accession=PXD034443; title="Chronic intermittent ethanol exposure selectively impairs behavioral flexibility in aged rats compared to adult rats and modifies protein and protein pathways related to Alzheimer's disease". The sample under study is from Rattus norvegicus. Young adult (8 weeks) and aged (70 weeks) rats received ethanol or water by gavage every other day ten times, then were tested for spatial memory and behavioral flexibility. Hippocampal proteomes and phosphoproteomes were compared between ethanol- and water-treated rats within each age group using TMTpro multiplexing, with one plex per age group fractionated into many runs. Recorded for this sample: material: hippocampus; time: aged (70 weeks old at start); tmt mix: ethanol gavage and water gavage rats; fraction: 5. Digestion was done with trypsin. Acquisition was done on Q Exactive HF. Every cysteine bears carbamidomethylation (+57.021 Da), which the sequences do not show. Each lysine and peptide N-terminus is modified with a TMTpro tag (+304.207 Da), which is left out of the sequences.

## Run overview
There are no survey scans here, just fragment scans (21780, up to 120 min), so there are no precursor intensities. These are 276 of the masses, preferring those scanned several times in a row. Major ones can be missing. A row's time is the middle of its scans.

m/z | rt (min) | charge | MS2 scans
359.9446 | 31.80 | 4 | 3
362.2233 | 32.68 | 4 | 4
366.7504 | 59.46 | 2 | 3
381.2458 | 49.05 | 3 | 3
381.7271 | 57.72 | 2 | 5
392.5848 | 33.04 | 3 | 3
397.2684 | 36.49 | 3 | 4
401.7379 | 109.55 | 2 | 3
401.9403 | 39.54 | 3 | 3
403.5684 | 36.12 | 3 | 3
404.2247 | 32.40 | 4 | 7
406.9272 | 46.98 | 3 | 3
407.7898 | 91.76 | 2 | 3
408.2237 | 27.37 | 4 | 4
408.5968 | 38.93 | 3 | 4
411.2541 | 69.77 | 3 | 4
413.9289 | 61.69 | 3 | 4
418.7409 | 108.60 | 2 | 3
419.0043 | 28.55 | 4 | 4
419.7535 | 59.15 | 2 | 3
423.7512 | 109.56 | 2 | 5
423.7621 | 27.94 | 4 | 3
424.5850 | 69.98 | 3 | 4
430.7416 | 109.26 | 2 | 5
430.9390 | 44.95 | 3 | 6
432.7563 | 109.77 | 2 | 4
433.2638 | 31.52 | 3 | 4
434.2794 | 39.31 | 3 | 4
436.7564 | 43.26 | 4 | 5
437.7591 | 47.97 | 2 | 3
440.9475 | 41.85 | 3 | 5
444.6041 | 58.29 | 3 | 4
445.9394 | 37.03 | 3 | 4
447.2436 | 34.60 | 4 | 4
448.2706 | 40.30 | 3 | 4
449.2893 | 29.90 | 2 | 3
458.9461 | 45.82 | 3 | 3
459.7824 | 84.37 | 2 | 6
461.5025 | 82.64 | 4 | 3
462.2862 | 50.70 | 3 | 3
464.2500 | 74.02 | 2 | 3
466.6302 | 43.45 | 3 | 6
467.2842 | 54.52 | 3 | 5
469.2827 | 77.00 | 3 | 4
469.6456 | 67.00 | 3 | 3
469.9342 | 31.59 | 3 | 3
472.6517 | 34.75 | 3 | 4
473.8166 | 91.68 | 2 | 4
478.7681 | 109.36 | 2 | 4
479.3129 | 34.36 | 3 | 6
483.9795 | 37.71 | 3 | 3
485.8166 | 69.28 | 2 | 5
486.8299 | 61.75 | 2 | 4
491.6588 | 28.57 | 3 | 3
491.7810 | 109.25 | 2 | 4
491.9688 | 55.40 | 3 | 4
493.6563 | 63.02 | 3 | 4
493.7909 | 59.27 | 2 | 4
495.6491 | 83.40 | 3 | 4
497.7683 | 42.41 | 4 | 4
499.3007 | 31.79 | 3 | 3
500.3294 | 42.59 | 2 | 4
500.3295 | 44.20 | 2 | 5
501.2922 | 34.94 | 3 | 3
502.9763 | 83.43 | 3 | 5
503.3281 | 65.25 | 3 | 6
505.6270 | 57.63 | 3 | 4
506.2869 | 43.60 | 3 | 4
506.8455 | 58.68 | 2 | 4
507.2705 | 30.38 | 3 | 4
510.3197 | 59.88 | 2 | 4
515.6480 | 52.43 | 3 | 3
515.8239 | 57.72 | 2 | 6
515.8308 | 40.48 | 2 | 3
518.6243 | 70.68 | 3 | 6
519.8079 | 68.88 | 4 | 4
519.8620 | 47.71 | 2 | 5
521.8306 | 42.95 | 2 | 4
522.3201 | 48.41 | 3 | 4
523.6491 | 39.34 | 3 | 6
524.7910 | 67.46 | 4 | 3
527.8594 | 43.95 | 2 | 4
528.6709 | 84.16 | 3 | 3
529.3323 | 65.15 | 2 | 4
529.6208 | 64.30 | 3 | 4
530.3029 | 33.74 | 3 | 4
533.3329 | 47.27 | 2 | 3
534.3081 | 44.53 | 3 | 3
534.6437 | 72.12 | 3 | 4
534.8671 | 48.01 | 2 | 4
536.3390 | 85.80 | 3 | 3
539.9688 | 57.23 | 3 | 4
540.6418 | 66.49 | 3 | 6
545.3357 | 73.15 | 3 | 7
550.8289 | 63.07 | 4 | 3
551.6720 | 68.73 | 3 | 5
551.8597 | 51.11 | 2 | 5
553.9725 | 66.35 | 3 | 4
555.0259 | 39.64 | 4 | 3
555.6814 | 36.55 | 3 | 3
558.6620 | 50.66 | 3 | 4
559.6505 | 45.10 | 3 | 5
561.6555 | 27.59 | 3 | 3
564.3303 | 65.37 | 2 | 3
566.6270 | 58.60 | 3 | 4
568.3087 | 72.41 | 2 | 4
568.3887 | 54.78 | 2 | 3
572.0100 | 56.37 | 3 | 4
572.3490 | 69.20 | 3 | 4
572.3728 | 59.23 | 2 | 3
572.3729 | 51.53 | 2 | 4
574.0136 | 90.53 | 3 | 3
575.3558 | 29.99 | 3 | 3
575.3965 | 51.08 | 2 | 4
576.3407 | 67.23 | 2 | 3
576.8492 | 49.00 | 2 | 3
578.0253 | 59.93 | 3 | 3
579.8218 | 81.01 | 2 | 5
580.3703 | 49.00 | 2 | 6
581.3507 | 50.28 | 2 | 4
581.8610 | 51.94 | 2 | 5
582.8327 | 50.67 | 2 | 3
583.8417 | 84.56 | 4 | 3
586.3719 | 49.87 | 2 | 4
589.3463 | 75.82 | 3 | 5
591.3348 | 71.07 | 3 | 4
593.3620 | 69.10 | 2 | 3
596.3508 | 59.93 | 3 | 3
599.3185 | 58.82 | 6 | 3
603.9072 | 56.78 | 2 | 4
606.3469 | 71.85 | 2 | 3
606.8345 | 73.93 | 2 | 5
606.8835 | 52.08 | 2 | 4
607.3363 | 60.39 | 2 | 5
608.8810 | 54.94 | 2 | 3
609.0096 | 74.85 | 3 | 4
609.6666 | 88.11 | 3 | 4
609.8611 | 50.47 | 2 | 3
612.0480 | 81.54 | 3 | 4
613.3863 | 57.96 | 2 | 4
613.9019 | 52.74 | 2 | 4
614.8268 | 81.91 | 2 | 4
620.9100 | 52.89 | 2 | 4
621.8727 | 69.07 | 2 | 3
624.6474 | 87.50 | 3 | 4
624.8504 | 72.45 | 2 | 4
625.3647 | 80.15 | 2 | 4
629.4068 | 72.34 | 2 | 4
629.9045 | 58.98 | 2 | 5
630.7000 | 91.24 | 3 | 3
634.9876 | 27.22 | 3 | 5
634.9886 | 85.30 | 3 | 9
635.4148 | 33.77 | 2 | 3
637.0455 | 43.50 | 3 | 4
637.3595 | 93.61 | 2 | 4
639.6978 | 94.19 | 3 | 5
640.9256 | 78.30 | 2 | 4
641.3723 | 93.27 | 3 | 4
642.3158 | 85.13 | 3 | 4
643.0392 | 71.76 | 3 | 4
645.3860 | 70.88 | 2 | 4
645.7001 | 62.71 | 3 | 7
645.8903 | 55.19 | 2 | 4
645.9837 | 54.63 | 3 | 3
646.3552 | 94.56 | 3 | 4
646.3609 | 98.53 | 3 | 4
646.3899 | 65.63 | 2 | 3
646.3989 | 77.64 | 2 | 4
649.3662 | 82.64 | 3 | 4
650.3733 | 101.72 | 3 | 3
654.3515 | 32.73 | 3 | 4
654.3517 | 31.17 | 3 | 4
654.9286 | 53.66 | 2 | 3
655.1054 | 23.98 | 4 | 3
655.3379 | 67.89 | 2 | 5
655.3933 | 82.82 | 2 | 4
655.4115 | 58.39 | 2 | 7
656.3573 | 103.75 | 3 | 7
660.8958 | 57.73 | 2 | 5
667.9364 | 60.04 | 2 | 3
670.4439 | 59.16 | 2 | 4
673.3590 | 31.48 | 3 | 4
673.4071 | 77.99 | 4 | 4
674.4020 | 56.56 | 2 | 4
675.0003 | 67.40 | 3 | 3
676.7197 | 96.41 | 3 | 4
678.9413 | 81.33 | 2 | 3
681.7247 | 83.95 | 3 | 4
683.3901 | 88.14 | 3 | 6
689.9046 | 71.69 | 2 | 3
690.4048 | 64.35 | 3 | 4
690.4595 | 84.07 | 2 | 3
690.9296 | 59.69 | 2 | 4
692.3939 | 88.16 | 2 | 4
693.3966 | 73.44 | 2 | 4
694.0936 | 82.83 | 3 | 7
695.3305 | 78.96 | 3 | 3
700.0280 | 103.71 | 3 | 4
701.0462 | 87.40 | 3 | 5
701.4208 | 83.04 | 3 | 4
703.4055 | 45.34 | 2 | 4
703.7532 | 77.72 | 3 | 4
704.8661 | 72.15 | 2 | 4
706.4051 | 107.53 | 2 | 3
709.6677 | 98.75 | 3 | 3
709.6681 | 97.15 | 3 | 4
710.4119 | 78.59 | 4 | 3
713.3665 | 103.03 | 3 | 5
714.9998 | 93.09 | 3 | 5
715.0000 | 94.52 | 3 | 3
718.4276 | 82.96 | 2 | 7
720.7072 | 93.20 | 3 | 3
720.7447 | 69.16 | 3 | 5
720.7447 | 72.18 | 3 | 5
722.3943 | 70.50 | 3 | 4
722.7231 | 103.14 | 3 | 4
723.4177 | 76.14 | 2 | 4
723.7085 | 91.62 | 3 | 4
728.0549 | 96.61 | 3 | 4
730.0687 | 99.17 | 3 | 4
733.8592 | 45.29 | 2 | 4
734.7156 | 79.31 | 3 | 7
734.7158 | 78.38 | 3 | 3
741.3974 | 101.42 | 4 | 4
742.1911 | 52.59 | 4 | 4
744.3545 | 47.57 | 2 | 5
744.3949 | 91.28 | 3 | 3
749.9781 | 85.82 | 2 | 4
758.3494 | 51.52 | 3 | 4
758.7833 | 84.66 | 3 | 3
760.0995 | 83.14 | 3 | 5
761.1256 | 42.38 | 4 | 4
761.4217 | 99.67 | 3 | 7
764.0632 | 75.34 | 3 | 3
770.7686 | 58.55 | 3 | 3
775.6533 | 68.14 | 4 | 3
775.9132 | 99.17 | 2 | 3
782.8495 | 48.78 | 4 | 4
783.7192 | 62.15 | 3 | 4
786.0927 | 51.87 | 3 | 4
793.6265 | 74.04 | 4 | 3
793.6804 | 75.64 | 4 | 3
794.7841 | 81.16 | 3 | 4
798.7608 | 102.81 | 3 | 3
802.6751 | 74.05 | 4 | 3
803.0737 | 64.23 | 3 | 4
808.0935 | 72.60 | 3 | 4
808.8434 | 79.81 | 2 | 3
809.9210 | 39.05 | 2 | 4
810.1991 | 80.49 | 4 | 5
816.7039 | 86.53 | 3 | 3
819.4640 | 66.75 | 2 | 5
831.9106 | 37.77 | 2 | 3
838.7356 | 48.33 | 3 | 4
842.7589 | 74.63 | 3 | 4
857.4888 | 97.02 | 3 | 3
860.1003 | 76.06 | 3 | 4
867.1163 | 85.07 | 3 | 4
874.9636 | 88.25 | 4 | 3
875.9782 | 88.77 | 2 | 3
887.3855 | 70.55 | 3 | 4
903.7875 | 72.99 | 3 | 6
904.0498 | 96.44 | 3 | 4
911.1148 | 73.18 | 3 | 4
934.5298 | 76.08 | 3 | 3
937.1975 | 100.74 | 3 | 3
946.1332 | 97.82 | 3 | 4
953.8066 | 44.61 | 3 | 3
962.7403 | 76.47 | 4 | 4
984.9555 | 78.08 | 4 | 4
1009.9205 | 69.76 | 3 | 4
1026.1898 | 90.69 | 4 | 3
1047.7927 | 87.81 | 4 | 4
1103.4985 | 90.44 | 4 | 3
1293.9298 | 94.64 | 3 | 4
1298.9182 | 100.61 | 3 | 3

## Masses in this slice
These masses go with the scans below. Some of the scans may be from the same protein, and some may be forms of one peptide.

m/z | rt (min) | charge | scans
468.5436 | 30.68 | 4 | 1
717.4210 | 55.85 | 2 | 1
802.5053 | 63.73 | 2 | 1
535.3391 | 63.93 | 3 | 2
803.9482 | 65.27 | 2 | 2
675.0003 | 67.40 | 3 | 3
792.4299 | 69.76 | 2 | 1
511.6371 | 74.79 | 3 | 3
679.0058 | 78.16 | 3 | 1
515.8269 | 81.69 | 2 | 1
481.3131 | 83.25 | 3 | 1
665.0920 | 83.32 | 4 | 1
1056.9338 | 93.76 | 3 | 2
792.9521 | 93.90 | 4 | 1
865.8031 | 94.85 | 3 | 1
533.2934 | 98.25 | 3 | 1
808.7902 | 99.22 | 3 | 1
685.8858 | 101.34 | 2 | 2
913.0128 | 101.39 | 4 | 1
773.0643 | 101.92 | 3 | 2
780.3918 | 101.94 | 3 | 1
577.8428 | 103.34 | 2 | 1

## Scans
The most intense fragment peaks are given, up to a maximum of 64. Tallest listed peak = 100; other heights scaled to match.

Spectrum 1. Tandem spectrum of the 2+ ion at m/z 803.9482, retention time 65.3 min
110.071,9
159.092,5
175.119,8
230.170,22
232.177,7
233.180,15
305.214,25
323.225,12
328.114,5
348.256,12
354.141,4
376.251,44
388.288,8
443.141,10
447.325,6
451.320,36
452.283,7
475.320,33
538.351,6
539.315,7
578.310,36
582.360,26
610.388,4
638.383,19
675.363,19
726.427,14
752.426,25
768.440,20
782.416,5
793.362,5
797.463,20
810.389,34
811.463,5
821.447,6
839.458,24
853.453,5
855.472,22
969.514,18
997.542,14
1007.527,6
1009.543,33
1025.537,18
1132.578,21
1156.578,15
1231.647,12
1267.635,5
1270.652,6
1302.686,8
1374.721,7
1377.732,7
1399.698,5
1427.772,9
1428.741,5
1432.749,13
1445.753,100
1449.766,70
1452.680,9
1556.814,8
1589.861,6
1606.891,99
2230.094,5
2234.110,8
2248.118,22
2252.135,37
Fragment assignments:
m/z 1606.891: prec
m/z 376.251: b1
m/z 451.320: y1
m/z 475.320: b2
m/z 582.360: y2
m/z 305.214: tag ion
m/z 752.426: b4
m/z 839.458: b5
m/z 855.472: y4
m/z 1132.578: y6
m/z 768.440: y3
m/z 638.383: b3
m/z 969.514: y5
m/z 1025.537: b6
m/z 1156.578: b7
m/z 997.542: a6
m/z 1231.647: y7
m/z 348.256: a1
m/z 1007.527: b6-H2O
m/z 447.325: a2
m/z 821.447: b5-H2O
m/z 811.463: a5
m/z 159.092: imm. W
m/z 610.388: a3
Peptide call: AVYNSWMK (prob. 99%)
Probable second peptide in the scan: ASDPPLAPDDDPDAPAAQLAR (3+, m/z 803.07): y1 175.119, b3 578.310, b4 675.363, y7 726.427, y8 797.463, y10 1009.543

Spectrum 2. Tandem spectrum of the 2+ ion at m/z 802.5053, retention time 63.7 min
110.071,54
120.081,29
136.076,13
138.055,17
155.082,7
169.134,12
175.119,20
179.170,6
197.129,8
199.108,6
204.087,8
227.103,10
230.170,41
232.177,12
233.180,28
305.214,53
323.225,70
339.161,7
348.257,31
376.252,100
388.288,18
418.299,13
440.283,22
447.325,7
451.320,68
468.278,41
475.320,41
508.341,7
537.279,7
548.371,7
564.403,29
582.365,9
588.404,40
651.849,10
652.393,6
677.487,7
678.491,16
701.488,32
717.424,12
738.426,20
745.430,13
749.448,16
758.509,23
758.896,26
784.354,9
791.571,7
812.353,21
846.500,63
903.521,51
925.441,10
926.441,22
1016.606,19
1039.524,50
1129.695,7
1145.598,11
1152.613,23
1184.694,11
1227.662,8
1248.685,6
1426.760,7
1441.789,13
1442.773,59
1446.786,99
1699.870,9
Fragment assignments:
m/z 376.252: b1
m/z 451.320: y1
m/z 846.500: y6
m/z 305.214: tag ion
m/z 903.521: y7
m/z 475.320: b2
m/z 588.404: b3
m/z 701.488: b4
m/z 348.257: a1
m/z 758.509: b5
m/z 1016.606: y8
m/z 749.448: y5
m/z 1129.695: y9
m/z 508.341: y2
m/z 447.325: a2
m/z 652.393: y4
Peptide call: AVILGPPGSGK (prob. 99%)

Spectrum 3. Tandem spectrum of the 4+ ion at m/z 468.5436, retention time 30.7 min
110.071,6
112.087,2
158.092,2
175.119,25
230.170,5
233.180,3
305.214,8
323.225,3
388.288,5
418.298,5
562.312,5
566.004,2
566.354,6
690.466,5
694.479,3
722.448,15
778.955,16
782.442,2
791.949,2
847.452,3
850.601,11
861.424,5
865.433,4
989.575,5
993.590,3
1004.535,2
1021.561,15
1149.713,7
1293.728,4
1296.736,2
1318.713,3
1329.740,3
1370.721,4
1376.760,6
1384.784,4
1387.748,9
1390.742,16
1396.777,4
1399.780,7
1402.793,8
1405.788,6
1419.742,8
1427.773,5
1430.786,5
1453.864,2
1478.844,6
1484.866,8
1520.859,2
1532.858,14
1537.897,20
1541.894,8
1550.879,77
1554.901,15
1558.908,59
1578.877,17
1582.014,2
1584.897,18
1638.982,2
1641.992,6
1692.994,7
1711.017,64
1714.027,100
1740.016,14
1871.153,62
Fragment assignments:
m/z 1871.153: prec
m/z 175.119: y1
m/z 1021.561: y6
m/z 722.448: y3
m/z 850.601: b2
m/z 305.214: tag ion
m/z 1149.713: b5
m/z 566.354: b7³⁺
m/z 418.298: b1
m/z 1453.864: y7
m/z 1004.535: y6-NH3
m/z 158.092: y1-NH3
m/z 112.087: imm. R-NH3
m/z 1582.014: b6
Peptide call: LKPSDKDR (prob. 90%)

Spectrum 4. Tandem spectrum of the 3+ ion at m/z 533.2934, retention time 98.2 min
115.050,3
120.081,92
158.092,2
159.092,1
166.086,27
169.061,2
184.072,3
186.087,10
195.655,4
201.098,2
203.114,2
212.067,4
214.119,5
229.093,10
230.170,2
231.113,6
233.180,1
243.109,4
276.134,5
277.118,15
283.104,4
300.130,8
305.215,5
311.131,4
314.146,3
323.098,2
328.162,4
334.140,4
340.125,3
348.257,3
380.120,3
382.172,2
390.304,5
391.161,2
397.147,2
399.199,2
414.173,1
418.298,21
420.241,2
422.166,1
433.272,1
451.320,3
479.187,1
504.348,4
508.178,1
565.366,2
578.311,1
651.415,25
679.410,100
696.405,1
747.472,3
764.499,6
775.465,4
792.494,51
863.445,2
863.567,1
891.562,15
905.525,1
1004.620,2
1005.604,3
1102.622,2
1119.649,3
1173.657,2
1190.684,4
Fragment assignments:
m/z 679.410: b3
m/z 120.081: imm. F
m/z 792.494: b4
m/z 166.086: y1
m/z 651.415: a3
m/z 418.298: b1
m/z 277.118: y2-NH3
m/z 891.562: b5
m/z 229.093: int NN
m/z 186.087: int NA
m/z 300.130: int NNA
m/z 764.499: a4
m/z 305.215: tag ion
m/z 276.134: y2-H2O
m/z 214.119: int VN
m/z 390.304: a1
m/z 243.109: int NAG
m/z 328.162: int VNN
m/z 334.140: y3-NH3
m/z 504.348: a2
m/z 775.465: b4-NH3
m/z 1190.684: b8
m/z 115.050: int GG
m/z 1005.604: b6
m/z 1119.649: b7
m/z 314.146: int AGGQ
m/z 158.092: int NA-CO
m/z 1102.622: b7-NH3
m/z 1173.657: b8-NH3
m/z 399.199: int VNNA
m/z 391.161: y4-NH3
m/z 201.098: int NN-CO
m/z 863.567: a5
Peptide call: INFLVNNAGGQF (prob. 98%)

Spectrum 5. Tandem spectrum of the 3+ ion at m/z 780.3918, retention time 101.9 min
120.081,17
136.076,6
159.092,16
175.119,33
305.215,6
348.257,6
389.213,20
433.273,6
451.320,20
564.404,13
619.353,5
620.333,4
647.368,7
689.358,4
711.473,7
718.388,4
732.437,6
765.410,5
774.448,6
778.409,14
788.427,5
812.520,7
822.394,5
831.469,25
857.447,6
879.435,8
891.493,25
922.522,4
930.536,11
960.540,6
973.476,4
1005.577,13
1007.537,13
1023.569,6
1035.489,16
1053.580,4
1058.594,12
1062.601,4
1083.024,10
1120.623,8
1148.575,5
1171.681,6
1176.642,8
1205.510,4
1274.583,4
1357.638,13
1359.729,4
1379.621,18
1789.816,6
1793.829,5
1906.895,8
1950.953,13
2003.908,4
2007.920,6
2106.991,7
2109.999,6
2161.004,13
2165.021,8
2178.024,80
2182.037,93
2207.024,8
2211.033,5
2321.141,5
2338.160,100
Fragment assignments:
m/z 175.119: y1
m/z 389.213: y3
m/z 120.081: imm. F
m/z 159.092: imm. W
m/z 1357.638: y12
m/z 1950.953: b14
m/z 1906.895: y16
m/z 433.273: b1
m/z 136.076: imm. Y
m/z 732.437: b3
m/z 305.215: tag ion
m/z 619.353: b2
m/z 1359.729: b8
Peptide call: QWLIDTLYAFNSGDVDR with a sodium ion in place of a proton (+21.982 Da) (unlocalised) (prob. 35%)

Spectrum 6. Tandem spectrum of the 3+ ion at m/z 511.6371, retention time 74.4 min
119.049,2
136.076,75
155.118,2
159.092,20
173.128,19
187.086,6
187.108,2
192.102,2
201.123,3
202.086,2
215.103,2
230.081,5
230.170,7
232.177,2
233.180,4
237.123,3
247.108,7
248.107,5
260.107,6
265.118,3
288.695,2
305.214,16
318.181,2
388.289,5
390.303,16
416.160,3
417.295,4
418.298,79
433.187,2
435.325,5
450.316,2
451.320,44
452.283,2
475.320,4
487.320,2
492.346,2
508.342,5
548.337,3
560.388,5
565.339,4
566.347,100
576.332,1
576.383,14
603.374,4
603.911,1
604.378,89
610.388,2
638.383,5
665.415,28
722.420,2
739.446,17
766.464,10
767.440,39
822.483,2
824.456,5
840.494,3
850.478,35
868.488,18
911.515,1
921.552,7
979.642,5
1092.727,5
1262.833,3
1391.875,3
Fragment assignments:
m/z 566.347: y2
m/z 604.378: b2
m/z 418.298: b1
m/z 136.076: imm. Y
m/z 451.320: y1
m/z 767.440: b3
m/z 850.478: b4-H2O
m/z 665.415: y3
m/z 159.092: imm. W
m/z 173.128: int TV-CO
m/z 868.488: b4
m/z 739.446: a3
m/z 305.214: tag ion
m/z 390.303: a1
m/z 576.383: a2
m/z 766.464: y4
m/z 247.108: int YT-H2O
m/z 201.123: int TV
m/z 237.123: int YT-CO
m/z 840.494: a4
m/z 265.118: int YT
m/z 548.337: y2-H2O
m/z 187.108: int VD-CO
m/z 215.103: int VD
m/z 911.515: y5-H2O
Peptide call: LWYTVDK (prob. 99%)

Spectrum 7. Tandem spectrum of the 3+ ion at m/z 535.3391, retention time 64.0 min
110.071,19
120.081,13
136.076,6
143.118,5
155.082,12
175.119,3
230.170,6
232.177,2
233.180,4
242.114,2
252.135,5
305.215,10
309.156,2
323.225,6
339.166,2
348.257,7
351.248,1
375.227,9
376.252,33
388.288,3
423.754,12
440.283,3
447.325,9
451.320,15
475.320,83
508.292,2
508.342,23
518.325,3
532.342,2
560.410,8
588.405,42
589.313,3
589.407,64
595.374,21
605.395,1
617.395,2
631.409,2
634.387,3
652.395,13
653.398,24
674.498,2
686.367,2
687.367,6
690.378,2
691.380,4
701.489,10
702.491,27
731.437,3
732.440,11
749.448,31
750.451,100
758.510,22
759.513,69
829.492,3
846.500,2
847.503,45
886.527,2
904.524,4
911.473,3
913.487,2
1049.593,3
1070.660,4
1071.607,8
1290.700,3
Same neutral mass as scan 2, in a different charge state and at about the same time. Recurring here: that scan's b3, b4, b5, y1, y2, y4, y5 and y6.
Fragment assignments:
m/z 475.320: b2
m/z 588.405: b3
m/z 376.252: b1
m/z 749.448: y5
m/z 508.342: y2
m/z 758.510: b5
m/z 595.374: y3
m/z 451.320: y1
m/z 652.395: y4
m/z 155.082: int GP
m/z 423.754: y6²⁺
m/z 701.489: b4
m/z 305.215: tag ion
m/z 447.325: a2
m/z 375.227: y5²⁺
m/z 560.410: a3
m/z 348.257: a1
m/z 252.135: int GPP
m/z 634.387: y4-H2O
m/z 731.437: y5-H2O
m/z 846.500: y6
m/z 242.114: int PGS
m/z 339.166: int PPGS
m/z 309.156: int GPPG
Peptide call: AVILGPPGSGK (prob. 99%)

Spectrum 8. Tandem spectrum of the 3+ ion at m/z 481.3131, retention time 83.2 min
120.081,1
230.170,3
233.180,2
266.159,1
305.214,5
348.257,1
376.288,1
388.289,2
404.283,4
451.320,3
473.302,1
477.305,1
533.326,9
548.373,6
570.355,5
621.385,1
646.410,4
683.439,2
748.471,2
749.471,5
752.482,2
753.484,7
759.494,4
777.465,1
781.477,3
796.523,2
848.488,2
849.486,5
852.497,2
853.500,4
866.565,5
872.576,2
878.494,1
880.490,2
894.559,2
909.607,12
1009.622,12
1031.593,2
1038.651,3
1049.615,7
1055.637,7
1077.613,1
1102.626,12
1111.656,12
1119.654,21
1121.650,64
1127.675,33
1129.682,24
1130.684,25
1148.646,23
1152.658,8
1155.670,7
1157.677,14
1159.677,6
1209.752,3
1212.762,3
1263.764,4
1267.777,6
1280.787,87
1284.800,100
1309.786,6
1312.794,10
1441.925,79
Fragment assignments: no ion series assigned
Peptide call: no reliable match

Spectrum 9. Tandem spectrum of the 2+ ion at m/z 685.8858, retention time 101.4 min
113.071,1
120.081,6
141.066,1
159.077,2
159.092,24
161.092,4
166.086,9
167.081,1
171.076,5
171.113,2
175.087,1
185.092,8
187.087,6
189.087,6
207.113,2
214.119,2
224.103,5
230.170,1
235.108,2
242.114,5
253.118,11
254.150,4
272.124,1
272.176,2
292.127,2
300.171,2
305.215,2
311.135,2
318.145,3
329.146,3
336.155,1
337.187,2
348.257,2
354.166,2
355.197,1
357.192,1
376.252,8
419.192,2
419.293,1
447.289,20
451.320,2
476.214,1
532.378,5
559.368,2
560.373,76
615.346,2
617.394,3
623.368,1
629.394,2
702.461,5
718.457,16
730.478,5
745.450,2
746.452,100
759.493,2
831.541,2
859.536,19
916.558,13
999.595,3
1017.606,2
Fragment assignments:
m/z 746.452: b4
m/z 560.373: b3
m/z 159.092: imm. W
m/z 447.289: b2
m/z 859.536: b5
m/z 718.457: a4
m/z 916.558: b6
m/z 253.118: y2
m/z 166.086: y1
m/z 376.252: b1
m/z 120.081: imm. F
m/z 189.087: int TS
m/z 171.076: int TS-H2O
m/z 532.378: a3
m/z 161.092: int TS-CO
m/z 999.595: b7-H2O
m/z 348.257: a1
m/z 831.541: a5
m/z 159.077: int GT
m/z 235.108: y2-H2O
m/z 171.113: int IG
m/z 1017.606: b7
m/z 272.176: int LW-CO
m/z 305.215: tag ion
m/z 300.171: int LW
m/z 354.166: y3
m/z 141.066: int GT-H2O
m/z 419.293: a2
m/z 336.155: y3-H2O
m/z 357.192: int WIG
Peptide call: AALWIGTTSF (prob. 99%)

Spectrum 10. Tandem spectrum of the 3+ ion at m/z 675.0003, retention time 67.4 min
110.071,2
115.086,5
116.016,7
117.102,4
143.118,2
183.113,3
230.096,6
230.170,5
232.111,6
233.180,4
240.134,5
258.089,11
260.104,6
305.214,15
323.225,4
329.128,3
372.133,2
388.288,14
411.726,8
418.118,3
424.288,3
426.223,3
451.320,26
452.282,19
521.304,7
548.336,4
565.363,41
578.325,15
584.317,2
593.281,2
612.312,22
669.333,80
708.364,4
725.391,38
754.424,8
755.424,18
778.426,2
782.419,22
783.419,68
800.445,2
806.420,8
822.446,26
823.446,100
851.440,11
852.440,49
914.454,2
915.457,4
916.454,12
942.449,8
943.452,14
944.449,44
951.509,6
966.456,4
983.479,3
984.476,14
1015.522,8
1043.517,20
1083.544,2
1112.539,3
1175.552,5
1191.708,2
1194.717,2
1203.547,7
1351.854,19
Fragment assignments:
m/z 669.333: b3
m/z 565.363: y2
m/z 725.391: y3
m/z 451.320: y1
m/z 822.446: y4
m/z 782.419: b4
m/z 612.312: b2
m/z 452.282: b1
m/z 305.214: tag ion
m/z 754.424: a4
m/z 942.449: b5
m/z 411.726: y4²⁺
m/z 708.364: y3-NH3
m/z 548.336: y2-NH3
m/z 424.288: a1
m/z 418.118: int CPC
m/z 584.317: a2
m/z 914.454: a5
m/z 372.133: int PCN
Peptide call: FCGLCVCPCNK (prob. 99%)

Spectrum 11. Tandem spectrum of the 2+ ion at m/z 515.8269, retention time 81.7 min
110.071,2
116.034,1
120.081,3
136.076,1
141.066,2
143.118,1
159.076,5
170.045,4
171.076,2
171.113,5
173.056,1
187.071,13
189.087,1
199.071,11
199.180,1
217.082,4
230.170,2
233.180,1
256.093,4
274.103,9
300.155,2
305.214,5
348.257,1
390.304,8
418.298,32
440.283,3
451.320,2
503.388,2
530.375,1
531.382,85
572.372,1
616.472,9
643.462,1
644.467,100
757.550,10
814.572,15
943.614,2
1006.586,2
Fragment assignments: no ion series assigned
Peptide call: not identified

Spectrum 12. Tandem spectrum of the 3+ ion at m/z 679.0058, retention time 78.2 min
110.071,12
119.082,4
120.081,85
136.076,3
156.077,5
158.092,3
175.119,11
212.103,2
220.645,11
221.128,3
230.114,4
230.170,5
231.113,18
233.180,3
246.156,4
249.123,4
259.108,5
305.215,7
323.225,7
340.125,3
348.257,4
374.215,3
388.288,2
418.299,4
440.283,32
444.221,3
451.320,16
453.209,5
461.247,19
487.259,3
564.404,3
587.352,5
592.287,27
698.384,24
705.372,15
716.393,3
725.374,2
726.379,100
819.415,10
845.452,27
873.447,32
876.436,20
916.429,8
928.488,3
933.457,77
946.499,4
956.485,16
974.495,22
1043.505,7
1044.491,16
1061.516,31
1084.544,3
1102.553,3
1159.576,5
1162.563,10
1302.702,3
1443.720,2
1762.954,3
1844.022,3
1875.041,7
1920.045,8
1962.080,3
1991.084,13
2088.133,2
Fragment assignments:
m/z 726.379: b3
m/z 120.081: imm. F
m/z 933.457: y9
m/z 873.447: b4
m/z 1061.516: y10
m/z 592.287: y5
m/z 845.452: a4
m/z 698.384: a3
m/z 974.495: b5
m/z 876.436: y8
m/z 461.247: y4
m/z 231.113: int FT-H2O
m/z 1044.491: y10-NH3
m/z 956.485: b5-H2O
m/z 705.372: y6
m/z 175.119: y1
m/z 1162.563: y11
m/z 819.415: y7
m/z 916.429: y9-NH3
m/z 305.215: tag ion
m/z 1043.505: y10-H2O
m/z 1159.576: b7
m/z 230.114: int TQ
m/z 946.499: a5
m/z 246.156: y2
m/z 249.123: int FT
m/z 444.221: y4-NH3
m/z 136.076: imm. Y
m/z 1102.553: b6
m/z 374.215: y3
m/z 158.092: y1-NH3
m/z 221.128: int FT-CO
m/z 1084.544: b6-H2O
m/z 1443.720: b10
m/z 212.103: int TQ-H2O
Peptide call: Q(-17.03)FYFTQGGNLMSQAR (prob. 70%)

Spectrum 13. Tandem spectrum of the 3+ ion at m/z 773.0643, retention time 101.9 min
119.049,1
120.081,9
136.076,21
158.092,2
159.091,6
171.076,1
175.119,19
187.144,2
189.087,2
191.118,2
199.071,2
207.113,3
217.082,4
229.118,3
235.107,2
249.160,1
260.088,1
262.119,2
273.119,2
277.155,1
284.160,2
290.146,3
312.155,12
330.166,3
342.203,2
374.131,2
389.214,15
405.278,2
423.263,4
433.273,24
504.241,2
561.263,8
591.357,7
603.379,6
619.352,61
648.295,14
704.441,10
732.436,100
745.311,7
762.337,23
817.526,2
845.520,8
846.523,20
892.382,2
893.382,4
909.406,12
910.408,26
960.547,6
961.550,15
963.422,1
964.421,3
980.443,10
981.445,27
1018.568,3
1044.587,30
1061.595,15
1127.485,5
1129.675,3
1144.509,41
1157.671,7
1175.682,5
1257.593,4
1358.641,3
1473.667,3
Fragment assignments:
m/z 732.436: b3
m/z 619.352: b2
m/z 433.273: b1
m/z 762.337: y7
m/z 136.076: imm. Y
m/z 175.119: y1
m/z 1061.595: b6
m/z 389.214: y3
m/z 648.295: y6
m/z 909.406: y8
m/z 312.155: int IDT-H2O
m/z 980.443: y9
m/z 704.441: a3
m/z 120.081: imm. F
m/z 845.520: b4
m/z 561.263: y5
m/z 745.311: y7-NH3
m/z 591.357: a2
m/z 159.091: imm. W
m/z 960.547: b5
m/z 217.082: int DT
m/z 330.166: int IDT
m/z 229.118: int ID
m/z 207.113: int YA-CO
m/z 290.146: y2
m/z 342.203: int LID
m/z 273.119: y2-NH3
m/z 504.241: y4
m/z 235.107: int YA
m/z 199.071: int DT-H2O
m/z 262.119: int FN
m/z 817.526: a4
m/z 892.382: y8-NH3
m/z 374.131: int NSGD
m/z 189.087: int DT-CO
m/z 158.092: y1-NH3
m/z 405.278: a1
m/z 260.088: int SGD
m/z 249.160: int LY-CO
m/z 963.422: y9-NH3
m/z 277.155: int LY
Peptide call: QWLIDTLYAFNSGDVDR (prob. 99%)

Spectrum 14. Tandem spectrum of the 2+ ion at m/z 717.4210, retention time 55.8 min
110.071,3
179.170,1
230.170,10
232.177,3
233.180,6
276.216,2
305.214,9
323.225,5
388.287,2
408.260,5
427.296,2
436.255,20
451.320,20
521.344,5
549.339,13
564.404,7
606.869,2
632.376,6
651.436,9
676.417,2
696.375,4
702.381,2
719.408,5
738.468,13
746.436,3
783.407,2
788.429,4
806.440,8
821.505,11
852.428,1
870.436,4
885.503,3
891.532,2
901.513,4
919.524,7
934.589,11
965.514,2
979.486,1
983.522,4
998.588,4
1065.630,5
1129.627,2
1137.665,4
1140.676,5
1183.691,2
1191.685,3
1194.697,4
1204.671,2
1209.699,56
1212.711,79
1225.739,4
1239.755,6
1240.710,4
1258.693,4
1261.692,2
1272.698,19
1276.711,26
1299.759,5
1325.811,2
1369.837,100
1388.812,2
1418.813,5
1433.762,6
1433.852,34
Fragment assignments:
m/z 451.320: y1
m/z 436.255: b1
m/z 738.468: y4
m/z 549.339: b2
m/z 821.505: y5-CH4SO
m/z 934.589: y6-CH4SO
m/z 305.214: tag ion
m/z 651.436: y3
m/z 806.440: b5-CH4SO
m/z 564.404: y2
m/z 919.524: b6-CH4SO
m/z 632.376: b3-CH4SO
m/z 408.260: a1
m/z 521.344: a2
m/z 719.408: b4-CH4SO
m/z 870.436: b5
m/z 696.375: b3
m/z 983.522: b6
m/z 998.588: y6
m/z 885.503: y5
m/z 783.407: b4
m/z 965.514: b6-H2O
m/z 852.428: b5-H2O
Peptide call: MLM(+15.99)SSIK (prob. 99%)

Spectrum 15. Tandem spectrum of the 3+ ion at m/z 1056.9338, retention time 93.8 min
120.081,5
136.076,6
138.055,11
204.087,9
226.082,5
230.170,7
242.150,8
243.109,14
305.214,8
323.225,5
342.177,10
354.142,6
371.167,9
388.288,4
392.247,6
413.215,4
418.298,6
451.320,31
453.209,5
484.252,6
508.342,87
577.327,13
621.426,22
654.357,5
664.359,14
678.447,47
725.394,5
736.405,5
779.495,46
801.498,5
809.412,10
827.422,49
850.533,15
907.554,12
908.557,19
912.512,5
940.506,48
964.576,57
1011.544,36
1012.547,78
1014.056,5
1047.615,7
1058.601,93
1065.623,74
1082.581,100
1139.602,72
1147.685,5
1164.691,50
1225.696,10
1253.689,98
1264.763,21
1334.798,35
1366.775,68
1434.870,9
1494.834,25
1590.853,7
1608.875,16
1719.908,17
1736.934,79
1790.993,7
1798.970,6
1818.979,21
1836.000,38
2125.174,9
Fragment assignments:
m/z 1082.581: b8
m/z 508.342: y2
m/z 1065.623: y9
m/z 1139.602: b9
m/z 964.576: y8
m/z 1164.691: y10
m/z 827.422: b5
m/z 940.506: b6
m/z 678.447: y4
m/z 779.495: y5
m/z 1011.544: b7
m/z 1334.798: y12
m/z 451.320: y1
m/z 621.426: y3
m/z 850.533: y6
m/z 664.359: b4
m/z 243.109: int QN
m/z 577.327: b3
m/z 907.554: y7
m/z 809.412: b5-H2O
m/z 342.177: int NQV
m/z 371.167: int QNQ
m/z 305.214: tag ion
m/z 242.150: int LQ
m/z 1590.853: b13-NH3
m/z 1047.615: y9-H2O
m/z 136.076: imm. Y
m/z 484.252: int LQNQ
m/z 392.247: b1
m/z 912.512: a6
m/z 413.215: int NQVA
Peptide call: SGQSYLAAGLLQNQVAVVTGGATGIGK (prob. 99%)

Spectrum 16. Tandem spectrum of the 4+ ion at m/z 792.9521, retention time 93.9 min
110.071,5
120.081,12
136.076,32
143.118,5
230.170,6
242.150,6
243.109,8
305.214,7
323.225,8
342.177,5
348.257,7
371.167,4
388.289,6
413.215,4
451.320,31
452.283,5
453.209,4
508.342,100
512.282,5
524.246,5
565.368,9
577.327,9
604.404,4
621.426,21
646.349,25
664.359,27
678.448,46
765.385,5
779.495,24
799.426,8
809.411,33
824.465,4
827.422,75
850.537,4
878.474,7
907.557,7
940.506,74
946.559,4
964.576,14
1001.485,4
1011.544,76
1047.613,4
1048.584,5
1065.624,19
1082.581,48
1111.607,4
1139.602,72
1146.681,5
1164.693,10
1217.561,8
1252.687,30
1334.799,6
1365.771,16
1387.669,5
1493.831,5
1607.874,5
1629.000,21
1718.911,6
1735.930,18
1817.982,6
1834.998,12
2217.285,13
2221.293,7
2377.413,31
The same neutral mass as scan 15, in a different charge state and at about the same time. Shared peaks include that scan's y4, y5, y6, y7, y8, y9, y10 and y12.
Fragment assignments:
m/z 508.342: y2
m/z 1011.544: b7
m/z 827.422: b5
m/z 940.506: b6
m/z 1139.602: b9
m/z 1082.581: b8
m/z 678.448: y4
m/z 809.411: b5-H2O
m/z 136.076: imm. Y
m/z 451.320: y1
m/z 1252.687: b10
m/z 664.359: b4
m/z 646.349: b4-H2O
m/z 779.495: y5
m/z 621.426: y3
m/z 1065.624: y9
m/z 1735.930: b14
m/z 1365.771: b11
m/z 964.576: y8
m/z 1834.998: b15
m/z 1164.693: y10
m/z 577.327: b3
m/z 799.426: a5
m/z 243.109: int QN
m/z 305.214: tag ion
m/z 907.557: y7
m/z 1334.799: y12
m/z 1718.911: b14-NH3
m/z 242.150: int LQ
m/z 1817.982: b15-NH3
m/z 1607.874: b13
m/z 342.177: int NQV
m/z 1493.831: b12
m/z 1146.681: y10-H2O
m/z 371.167: int QNQ
m/z 946.559: y8-H2O
m/z 1111.607: a9
m/z 850.537: y6
m/z 1047.613: y9-H2O
m/z 604.404: y3-NH3
m/z 413.215: int NQVA
Peptide call: SGQSYLAAGLLQNQVAVVTGGATGIGK (prob. 99%)

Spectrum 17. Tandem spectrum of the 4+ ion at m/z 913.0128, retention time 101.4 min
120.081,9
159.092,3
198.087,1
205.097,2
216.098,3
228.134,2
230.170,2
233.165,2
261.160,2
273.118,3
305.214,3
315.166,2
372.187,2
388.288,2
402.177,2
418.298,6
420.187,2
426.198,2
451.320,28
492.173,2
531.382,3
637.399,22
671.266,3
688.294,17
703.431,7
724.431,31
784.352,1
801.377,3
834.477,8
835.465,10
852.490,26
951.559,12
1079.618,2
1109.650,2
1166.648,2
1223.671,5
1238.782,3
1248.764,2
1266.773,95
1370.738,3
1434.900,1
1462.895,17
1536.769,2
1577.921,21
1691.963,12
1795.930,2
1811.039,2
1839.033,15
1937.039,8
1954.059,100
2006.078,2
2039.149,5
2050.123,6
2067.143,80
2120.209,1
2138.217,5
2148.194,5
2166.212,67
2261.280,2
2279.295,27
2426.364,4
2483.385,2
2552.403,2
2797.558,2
Fragment assignments:
m/z 1954.059: b12
m/z 1266.773: b6
m/z 2067.143: b13
m/z 2166.212: b14
m/z 724.431: y3
m/z 451.320: y1
m/z 2279.295: b15
m/z 852.490: y4
m/z 637.399: y2
m/z 1577.921: b9
m/z 688.294: int PVDNFD
m/z 1462.895: b8
m/z 1839.033: b11
m/z 951.559: y5
m/z 1691.963: b10
m/z 835.465: y4-NH3
m/z 120.081: imm. F
m/z 834.477: b5
m/z 1937.039: b12-NH3
m/z 703.431: b4
m/z 2050.123: b13-NH3
m/z 418.298: b1
m/z 2138.217: a14
m/z 2039.149: a13
m/z 1223.671: y8
m/z 2148.194: b14-H2O
m/z 2426.364: b16
m/z 216.098: int SQ
m/z 1370.738: y9
m/z 159.092: imm. W
m/z 531.382: b2
m/z 305.214: tag ion
m/z 1238.782: a6
m/z 273.118: int GSQ
m/z 2483.385: b17
m/z 2261.280: b15-H2O
m/z 1811.039: a11
m/z 2552.403: b18-H2O
m/z 1079.618: y6
m/z 1166.648: y7
m/z 426.198: int PVDN
m/z 261.160: int LF
m/z 228.134: int QV
m/z 492.173: int DNFD
m/z 1248.764: b6-H2O
m/z 2797.558: b20
m/z 402.177: int QSW
m/z 205.097: int FG
m/z 233.165: int LF-CO
m/z 315.166: int SQV
m/z 420.187: int FGSQ
m/z 372.187: int GSQV
m/z 1434.900: a8
m/z 198.087: int SQ-H2O
Peptide call: ILGDMKPVDNFDLVLFGSQVQSWK (prob. 99%)

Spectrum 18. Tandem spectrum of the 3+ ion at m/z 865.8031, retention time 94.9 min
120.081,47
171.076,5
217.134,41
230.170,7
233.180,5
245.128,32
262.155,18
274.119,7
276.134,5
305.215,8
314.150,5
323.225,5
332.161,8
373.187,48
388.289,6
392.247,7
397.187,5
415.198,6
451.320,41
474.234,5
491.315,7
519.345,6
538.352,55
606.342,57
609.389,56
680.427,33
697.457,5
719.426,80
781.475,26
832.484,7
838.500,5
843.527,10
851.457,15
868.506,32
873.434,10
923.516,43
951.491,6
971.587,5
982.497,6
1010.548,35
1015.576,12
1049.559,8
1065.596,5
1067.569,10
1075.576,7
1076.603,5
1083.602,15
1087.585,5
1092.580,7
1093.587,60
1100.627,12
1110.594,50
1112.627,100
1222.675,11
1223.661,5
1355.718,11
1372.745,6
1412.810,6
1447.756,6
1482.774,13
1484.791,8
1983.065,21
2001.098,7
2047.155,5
Fragment assignments:
m/z 1112.627: y8
m/z 719.426: b4
m/z 1093.587: b8-H2O
m/z 606.342: b3
m/z 609.389: y3
m/z 538.352: y2
m/z 373.187: int PFQ
m/z 120.081: imm. F
m/z 923.516: b6
m/z 217.134: int PF-CO
m/z 451.320: y1
m/z 1010.548: b7
m/z 680.427: y4
m/z 868.506: y6
m/z 245.128: int PF
m/z 781.475: y5
m/z 1015.576: y7
m/z 1355.718: b10
m/z 1222.675: y9-H2O
m/z 332.161: int PFS
m/z 305.215: tag ion
m/z 392.247: b1
m/z 491.315: b2
m/z 314.150: int PFS-H2O
m/z 474.234: int TPFQ
m/z 276.134: int FQ
m/z 1223.661: y9-NH3
Peptide call: SVDIFGSTPFQPFSTAASK (prob. 99%)

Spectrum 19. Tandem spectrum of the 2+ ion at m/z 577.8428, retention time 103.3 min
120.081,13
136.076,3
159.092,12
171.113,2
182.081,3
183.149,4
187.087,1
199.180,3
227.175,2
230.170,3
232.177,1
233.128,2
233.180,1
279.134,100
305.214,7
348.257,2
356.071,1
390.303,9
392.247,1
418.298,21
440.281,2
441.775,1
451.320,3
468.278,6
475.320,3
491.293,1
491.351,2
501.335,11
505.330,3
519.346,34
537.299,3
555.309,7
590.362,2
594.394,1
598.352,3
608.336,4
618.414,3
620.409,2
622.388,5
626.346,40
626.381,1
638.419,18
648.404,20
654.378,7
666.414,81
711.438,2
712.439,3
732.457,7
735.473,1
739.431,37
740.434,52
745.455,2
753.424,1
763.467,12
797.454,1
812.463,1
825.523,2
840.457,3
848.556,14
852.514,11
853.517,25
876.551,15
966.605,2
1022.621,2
Fragment assignments:
m/z 279.134: y2
m/z 666.414: b3
m/z 519.346: b2
m/z 418.298: b1
m/z 648.404: b3-H2O
m/z 638.419: a3
m/z 876.551: b5
m/z 848.556: a5
m/z 120.081: imm. F
m/z 763.467: b4
m/z 501.335: b2-H2O
m/z 390.303: a1
m/z 305.214: tag ion
m/z 136.076: imm. Y
m/z 182.081: y1
m/z 491.351: a2
m/z 745.455: b4-H2O
m/z 735.473: a4
Peptide call: LTFPLPY (prob. 98%)

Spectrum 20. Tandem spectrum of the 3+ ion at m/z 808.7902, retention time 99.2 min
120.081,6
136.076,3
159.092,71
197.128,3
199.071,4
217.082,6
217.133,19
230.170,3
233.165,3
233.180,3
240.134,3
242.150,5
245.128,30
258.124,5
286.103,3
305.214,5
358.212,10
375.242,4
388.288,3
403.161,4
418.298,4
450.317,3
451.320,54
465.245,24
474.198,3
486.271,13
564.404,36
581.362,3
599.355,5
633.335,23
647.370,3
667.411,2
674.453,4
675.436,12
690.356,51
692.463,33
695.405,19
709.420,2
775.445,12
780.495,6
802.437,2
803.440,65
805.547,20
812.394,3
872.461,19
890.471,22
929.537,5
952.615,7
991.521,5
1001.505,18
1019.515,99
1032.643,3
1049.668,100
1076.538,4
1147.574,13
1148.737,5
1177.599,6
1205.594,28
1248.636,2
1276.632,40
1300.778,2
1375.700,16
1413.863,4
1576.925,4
Fragment assignments:
m/z 1049.668: y6
m/z 1019.515: b7
m/z 159.092: imm. W
m/z 803.440: b5
m/z 451.320: y1
m/z 690.356: b4
m/z 1276.632: b9
m/z 564.404: y2
m/z 692.463: y3
m/z 245.128: int PF
m/z 1205.594: b8
m/z 465.245: b1
m/z 633.335: b3
m/z 890.471: b6
m/z 805.547: y4
m/z 872.461: b6-H2O
m/z 217.133: int PF-CO
m/z 1001.505: b7-H2O
m/z 1375.700: b10
m/z 486.271: int PFIQ
m/z 675.436: y3-NH3
m/z 775.445: a5
m/z 358.212: int PFI
m/z 952.615: y5
m/z 120.081: imm. F
m/z 1177.599: a8
m/z 217.082: int SE
m/z 305.214: tag ion
m/z 1148.737: y7
m/z 242.150: int IQ
m/z 599.355: int PFIQI
m/z 991.521: a7
m/z 258.124: int WA
m/z 403.161: int SEW
m/z 199.071: int SE-H2O
m/z 674.453: y3-H2O
m/z 1032.643: y6-NH3
m/z 474.198: int SEWA
m/z 197.128: int VP
m/z 1248.636: a9
Peptide call: CPAGISEWAVPFIQIK (prob. 99%)

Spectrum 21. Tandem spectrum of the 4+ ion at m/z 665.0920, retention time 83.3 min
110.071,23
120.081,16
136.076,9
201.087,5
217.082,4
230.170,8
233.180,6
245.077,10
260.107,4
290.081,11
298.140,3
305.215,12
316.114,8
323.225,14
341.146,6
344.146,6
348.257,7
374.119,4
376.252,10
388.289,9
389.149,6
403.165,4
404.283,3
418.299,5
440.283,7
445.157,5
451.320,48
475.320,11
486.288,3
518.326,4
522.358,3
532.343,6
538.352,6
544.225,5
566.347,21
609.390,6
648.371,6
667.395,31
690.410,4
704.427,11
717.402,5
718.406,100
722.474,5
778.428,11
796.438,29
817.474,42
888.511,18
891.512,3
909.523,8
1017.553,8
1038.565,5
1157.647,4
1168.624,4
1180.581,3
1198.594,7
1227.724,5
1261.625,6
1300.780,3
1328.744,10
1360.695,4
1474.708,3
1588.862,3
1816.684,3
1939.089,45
Fragment assignments:
m/z 718.406: b5
m/z 451.320: y1
m/z 817.474: b6
m/z 667.395: y3
m/z 796.438: y4
m/z 566.347: y2
m/z 888.511: b7
m/z 305.215: tag ion
m/z 290.081: int CE
m/z 778.428: y4-H2O
m/z 475.320: b2
m/z 376.252: b1
m/z 245.077: int ED
m/z 909.523: y5
m/z 1017.553: b8
m/z 316.114: int AED
m/z 348.257: a1
m/z 1198.594: y7
m/z 532.343: b3
m/z 389.149: int VCE
m/z 1261.625: b10
m/z 344.146: int DEV
m/z 445.157: int AEDE
m/z 201.087: int AE
m/z 1038.565: y6
m/z 374.119: int EDE
m/z 1360.695: b11
m/z 690.410: a5
m/z 260.107: int VC
m/z 403.165: int CEI
m/z 217.082: int TD
m/z 891.512: y5-H2O
m/z 1180.581: y7-H2O
Peptide call: AVGDAVAEDEVVCEIETDK (prob. 99%)

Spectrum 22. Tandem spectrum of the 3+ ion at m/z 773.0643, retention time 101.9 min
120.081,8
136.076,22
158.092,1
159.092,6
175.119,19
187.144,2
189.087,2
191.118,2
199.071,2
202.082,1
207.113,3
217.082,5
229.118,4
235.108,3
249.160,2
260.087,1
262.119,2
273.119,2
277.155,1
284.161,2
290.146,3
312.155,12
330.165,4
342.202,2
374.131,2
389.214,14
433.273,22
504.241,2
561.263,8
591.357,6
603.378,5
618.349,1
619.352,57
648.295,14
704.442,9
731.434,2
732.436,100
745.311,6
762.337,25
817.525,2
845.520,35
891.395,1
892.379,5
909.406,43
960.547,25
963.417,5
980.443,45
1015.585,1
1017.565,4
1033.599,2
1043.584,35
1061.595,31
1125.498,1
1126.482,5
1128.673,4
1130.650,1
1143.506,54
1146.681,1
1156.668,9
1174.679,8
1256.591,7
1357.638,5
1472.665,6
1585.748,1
Same precursor as scan 13 and at about the same time. The peaks in common include that scan's y2, y3, y4, y5, y6, y7, y8 and y9.
Fragment assignments:
m/z 732.436: b3
m/z 619.352: b2
m/z 1143.506: y10
m/z 980.443: y9
m/z 909.406: y8
m/z 1043.584: b6-H2O
m/z 845.520: b4
m/z 1061.595: b6
m/z 762.337: y7
m/z 960.547: b5
m/z 433.273: b1
m/z 136.076: imm. Y
m/z 175.119: y1
m/z 389.214: y3
m/z 648.295: y6
m/z 312.155: int IDT-H2O
m/z 704.442: a3
m/z 1156.668: b7-H2O
m/z 1174.679: b7
m/z 120.081: imm. F
m/z 561.263: y5
m/z 1256.591: y11
m/z 745.311: y7-NH3
m/z 159.092: imm. W
m/z 591.357: a2
m/z 1472.665: y13
m/z 1126.482: y10-NH3
m/z 892.379: y8-NH3
m/z 217.082: int DT
m/z 1357.638: y12
m/z 963.417: y9-NH3
m/z 330.165: int IDT
m/z 229.118: int ID
m/z 207.113: int YA-CO
m/z 235.108: int YA
m/z 290.146: y2
m/z 199.071: int DT-H2O
m/z 273.119: y2-NH3
m/z 504.241: y4
m/z 1033.599: a6
m/z 262.119: int FN
m/z 817.525: a4
m/z 249.160: int LY-CO
m/z 342.202: int LID
m/z 374.131: int NSGD
m/z 189.087: int DT-CO
m/z 202.082: int NS
m/z 1585.748: y14
m/z 277.155: int LY
m/z 1146.681: a7
m/z 260.087: int SGD
m/z 158.092: y1-NH3
m/z 1125.498: y10-H2O
m/z 891.395: y8-H2O
Peptide call: QWLIDTLYAFNSGDVDR (prob. 99%)

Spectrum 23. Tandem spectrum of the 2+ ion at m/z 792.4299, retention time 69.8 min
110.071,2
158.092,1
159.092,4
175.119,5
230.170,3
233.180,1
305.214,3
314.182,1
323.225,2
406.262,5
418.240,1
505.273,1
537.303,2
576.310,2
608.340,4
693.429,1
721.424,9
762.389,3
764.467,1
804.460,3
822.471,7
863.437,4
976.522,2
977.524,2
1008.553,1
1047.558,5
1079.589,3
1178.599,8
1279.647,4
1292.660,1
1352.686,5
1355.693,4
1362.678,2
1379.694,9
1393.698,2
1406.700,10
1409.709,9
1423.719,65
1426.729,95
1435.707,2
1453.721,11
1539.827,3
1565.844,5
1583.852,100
Fragment assignments:
m/z 1583.852: prec
m/z 721.424: b4
m/z 1178.599: y11
m/z 822.471: b5
m/z 175.119: y1
m/z 1047.558: y10
m/z 406.262: b1
m/z 608.340: b3
m/z 863.437: y8
m/z 159.092: imm. W
m/z 804.460: b5-H2O
m/z 1079.589: b7
m/z 305.214: tag ion
m/z 762.389: y7
m/z 537.303: b2
m/z 576.310: y6
m/z 976.522: y9
m/z 505.273: y5
m/z 1292.660: b10-H2O
m/z 693.429: a4
m/z 158.092: y1-NH3
m/z 1008.553: b6
m/z 314.182: y3-NH3
m/z 418.240: y4
Peptide call: TMALTWASSGVR (prob. 99%)

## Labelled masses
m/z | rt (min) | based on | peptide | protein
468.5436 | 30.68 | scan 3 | LKPSDKDR | Prkca
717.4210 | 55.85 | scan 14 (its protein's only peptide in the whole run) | MLM(+15.99)SSIK | Impa1 (rests on one peptide)
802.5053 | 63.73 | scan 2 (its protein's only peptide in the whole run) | AVILGPPGSGK | Ak4 (rests on one peptide)
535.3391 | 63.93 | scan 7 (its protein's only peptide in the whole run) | AVILGPPGSGK | Ak4 (rests on one peptide)
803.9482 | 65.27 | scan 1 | AVYNSWMK | Pecr
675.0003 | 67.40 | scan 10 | FCGLCVCPCNK | Snap25
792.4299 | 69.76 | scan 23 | TMALTWASSGVR | Pecr
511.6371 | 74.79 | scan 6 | LWYTVDK | Cyb5r3
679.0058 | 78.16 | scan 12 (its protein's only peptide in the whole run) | Q(-17.03)FYFTQGGNLMSQAR (uncertain) | Appl1, if the peptide is right (rests on one peptide)
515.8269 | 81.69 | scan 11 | unknown | -
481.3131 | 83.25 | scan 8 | unknown | -
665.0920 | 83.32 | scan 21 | AVGDAVAEDEVVCEIETDK | Dlst
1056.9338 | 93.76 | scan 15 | SGQSYLAAGLLQNQVAVVTGGATGIGK | Pecr
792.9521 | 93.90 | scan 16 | SGQSYLAAGLLQNQVAVVTGGATGIGK | Pecr
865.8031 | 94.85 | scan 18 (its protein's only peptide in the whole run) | SVDIFGSTPFQPFSTAASK | Bmp2k (rests on one peptide)
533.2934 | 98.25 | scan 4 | INFLVNNAGGQF | Pecr
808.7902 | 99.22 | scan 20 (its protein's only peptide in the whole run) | CPAGISEWAVPFIQIK | Epg5 (rests on one peptide)
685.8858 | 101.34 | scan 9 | AALWIGTTSF | Tomm22
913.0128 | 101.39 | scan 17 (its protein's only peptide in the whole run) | ILGDMKPVDNFDLVLFGSQVQSWK | Itih1 (rests on one peptide)
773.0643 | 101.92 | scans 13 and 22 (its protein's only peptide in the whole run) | QWLIDTLYAFNSGDVDR | Psmd13 (rests on one peptide)
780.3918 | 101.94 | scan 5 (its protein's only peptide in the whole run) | QWLIDTLYAFNSGDVDR with a sodium ion in place of a proton (+21.982 Da); the site is not settled (only a guess) | Psmd13, if the peptide is right (rests on one peptide)
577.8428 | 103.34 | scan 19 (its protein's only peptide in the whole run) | LTFPLPY | Appl1 (rests on one peptide)

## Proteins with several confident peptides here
- Scans 1, 4, 15, 16 and 23: 4 peptides of Peroxisomal trans-2-enoyl-CoA reductase (Pecr, Q9WVK3). These scans cover residues 6-32, 101-112, 141-148 and 184-195 of its 303 residues.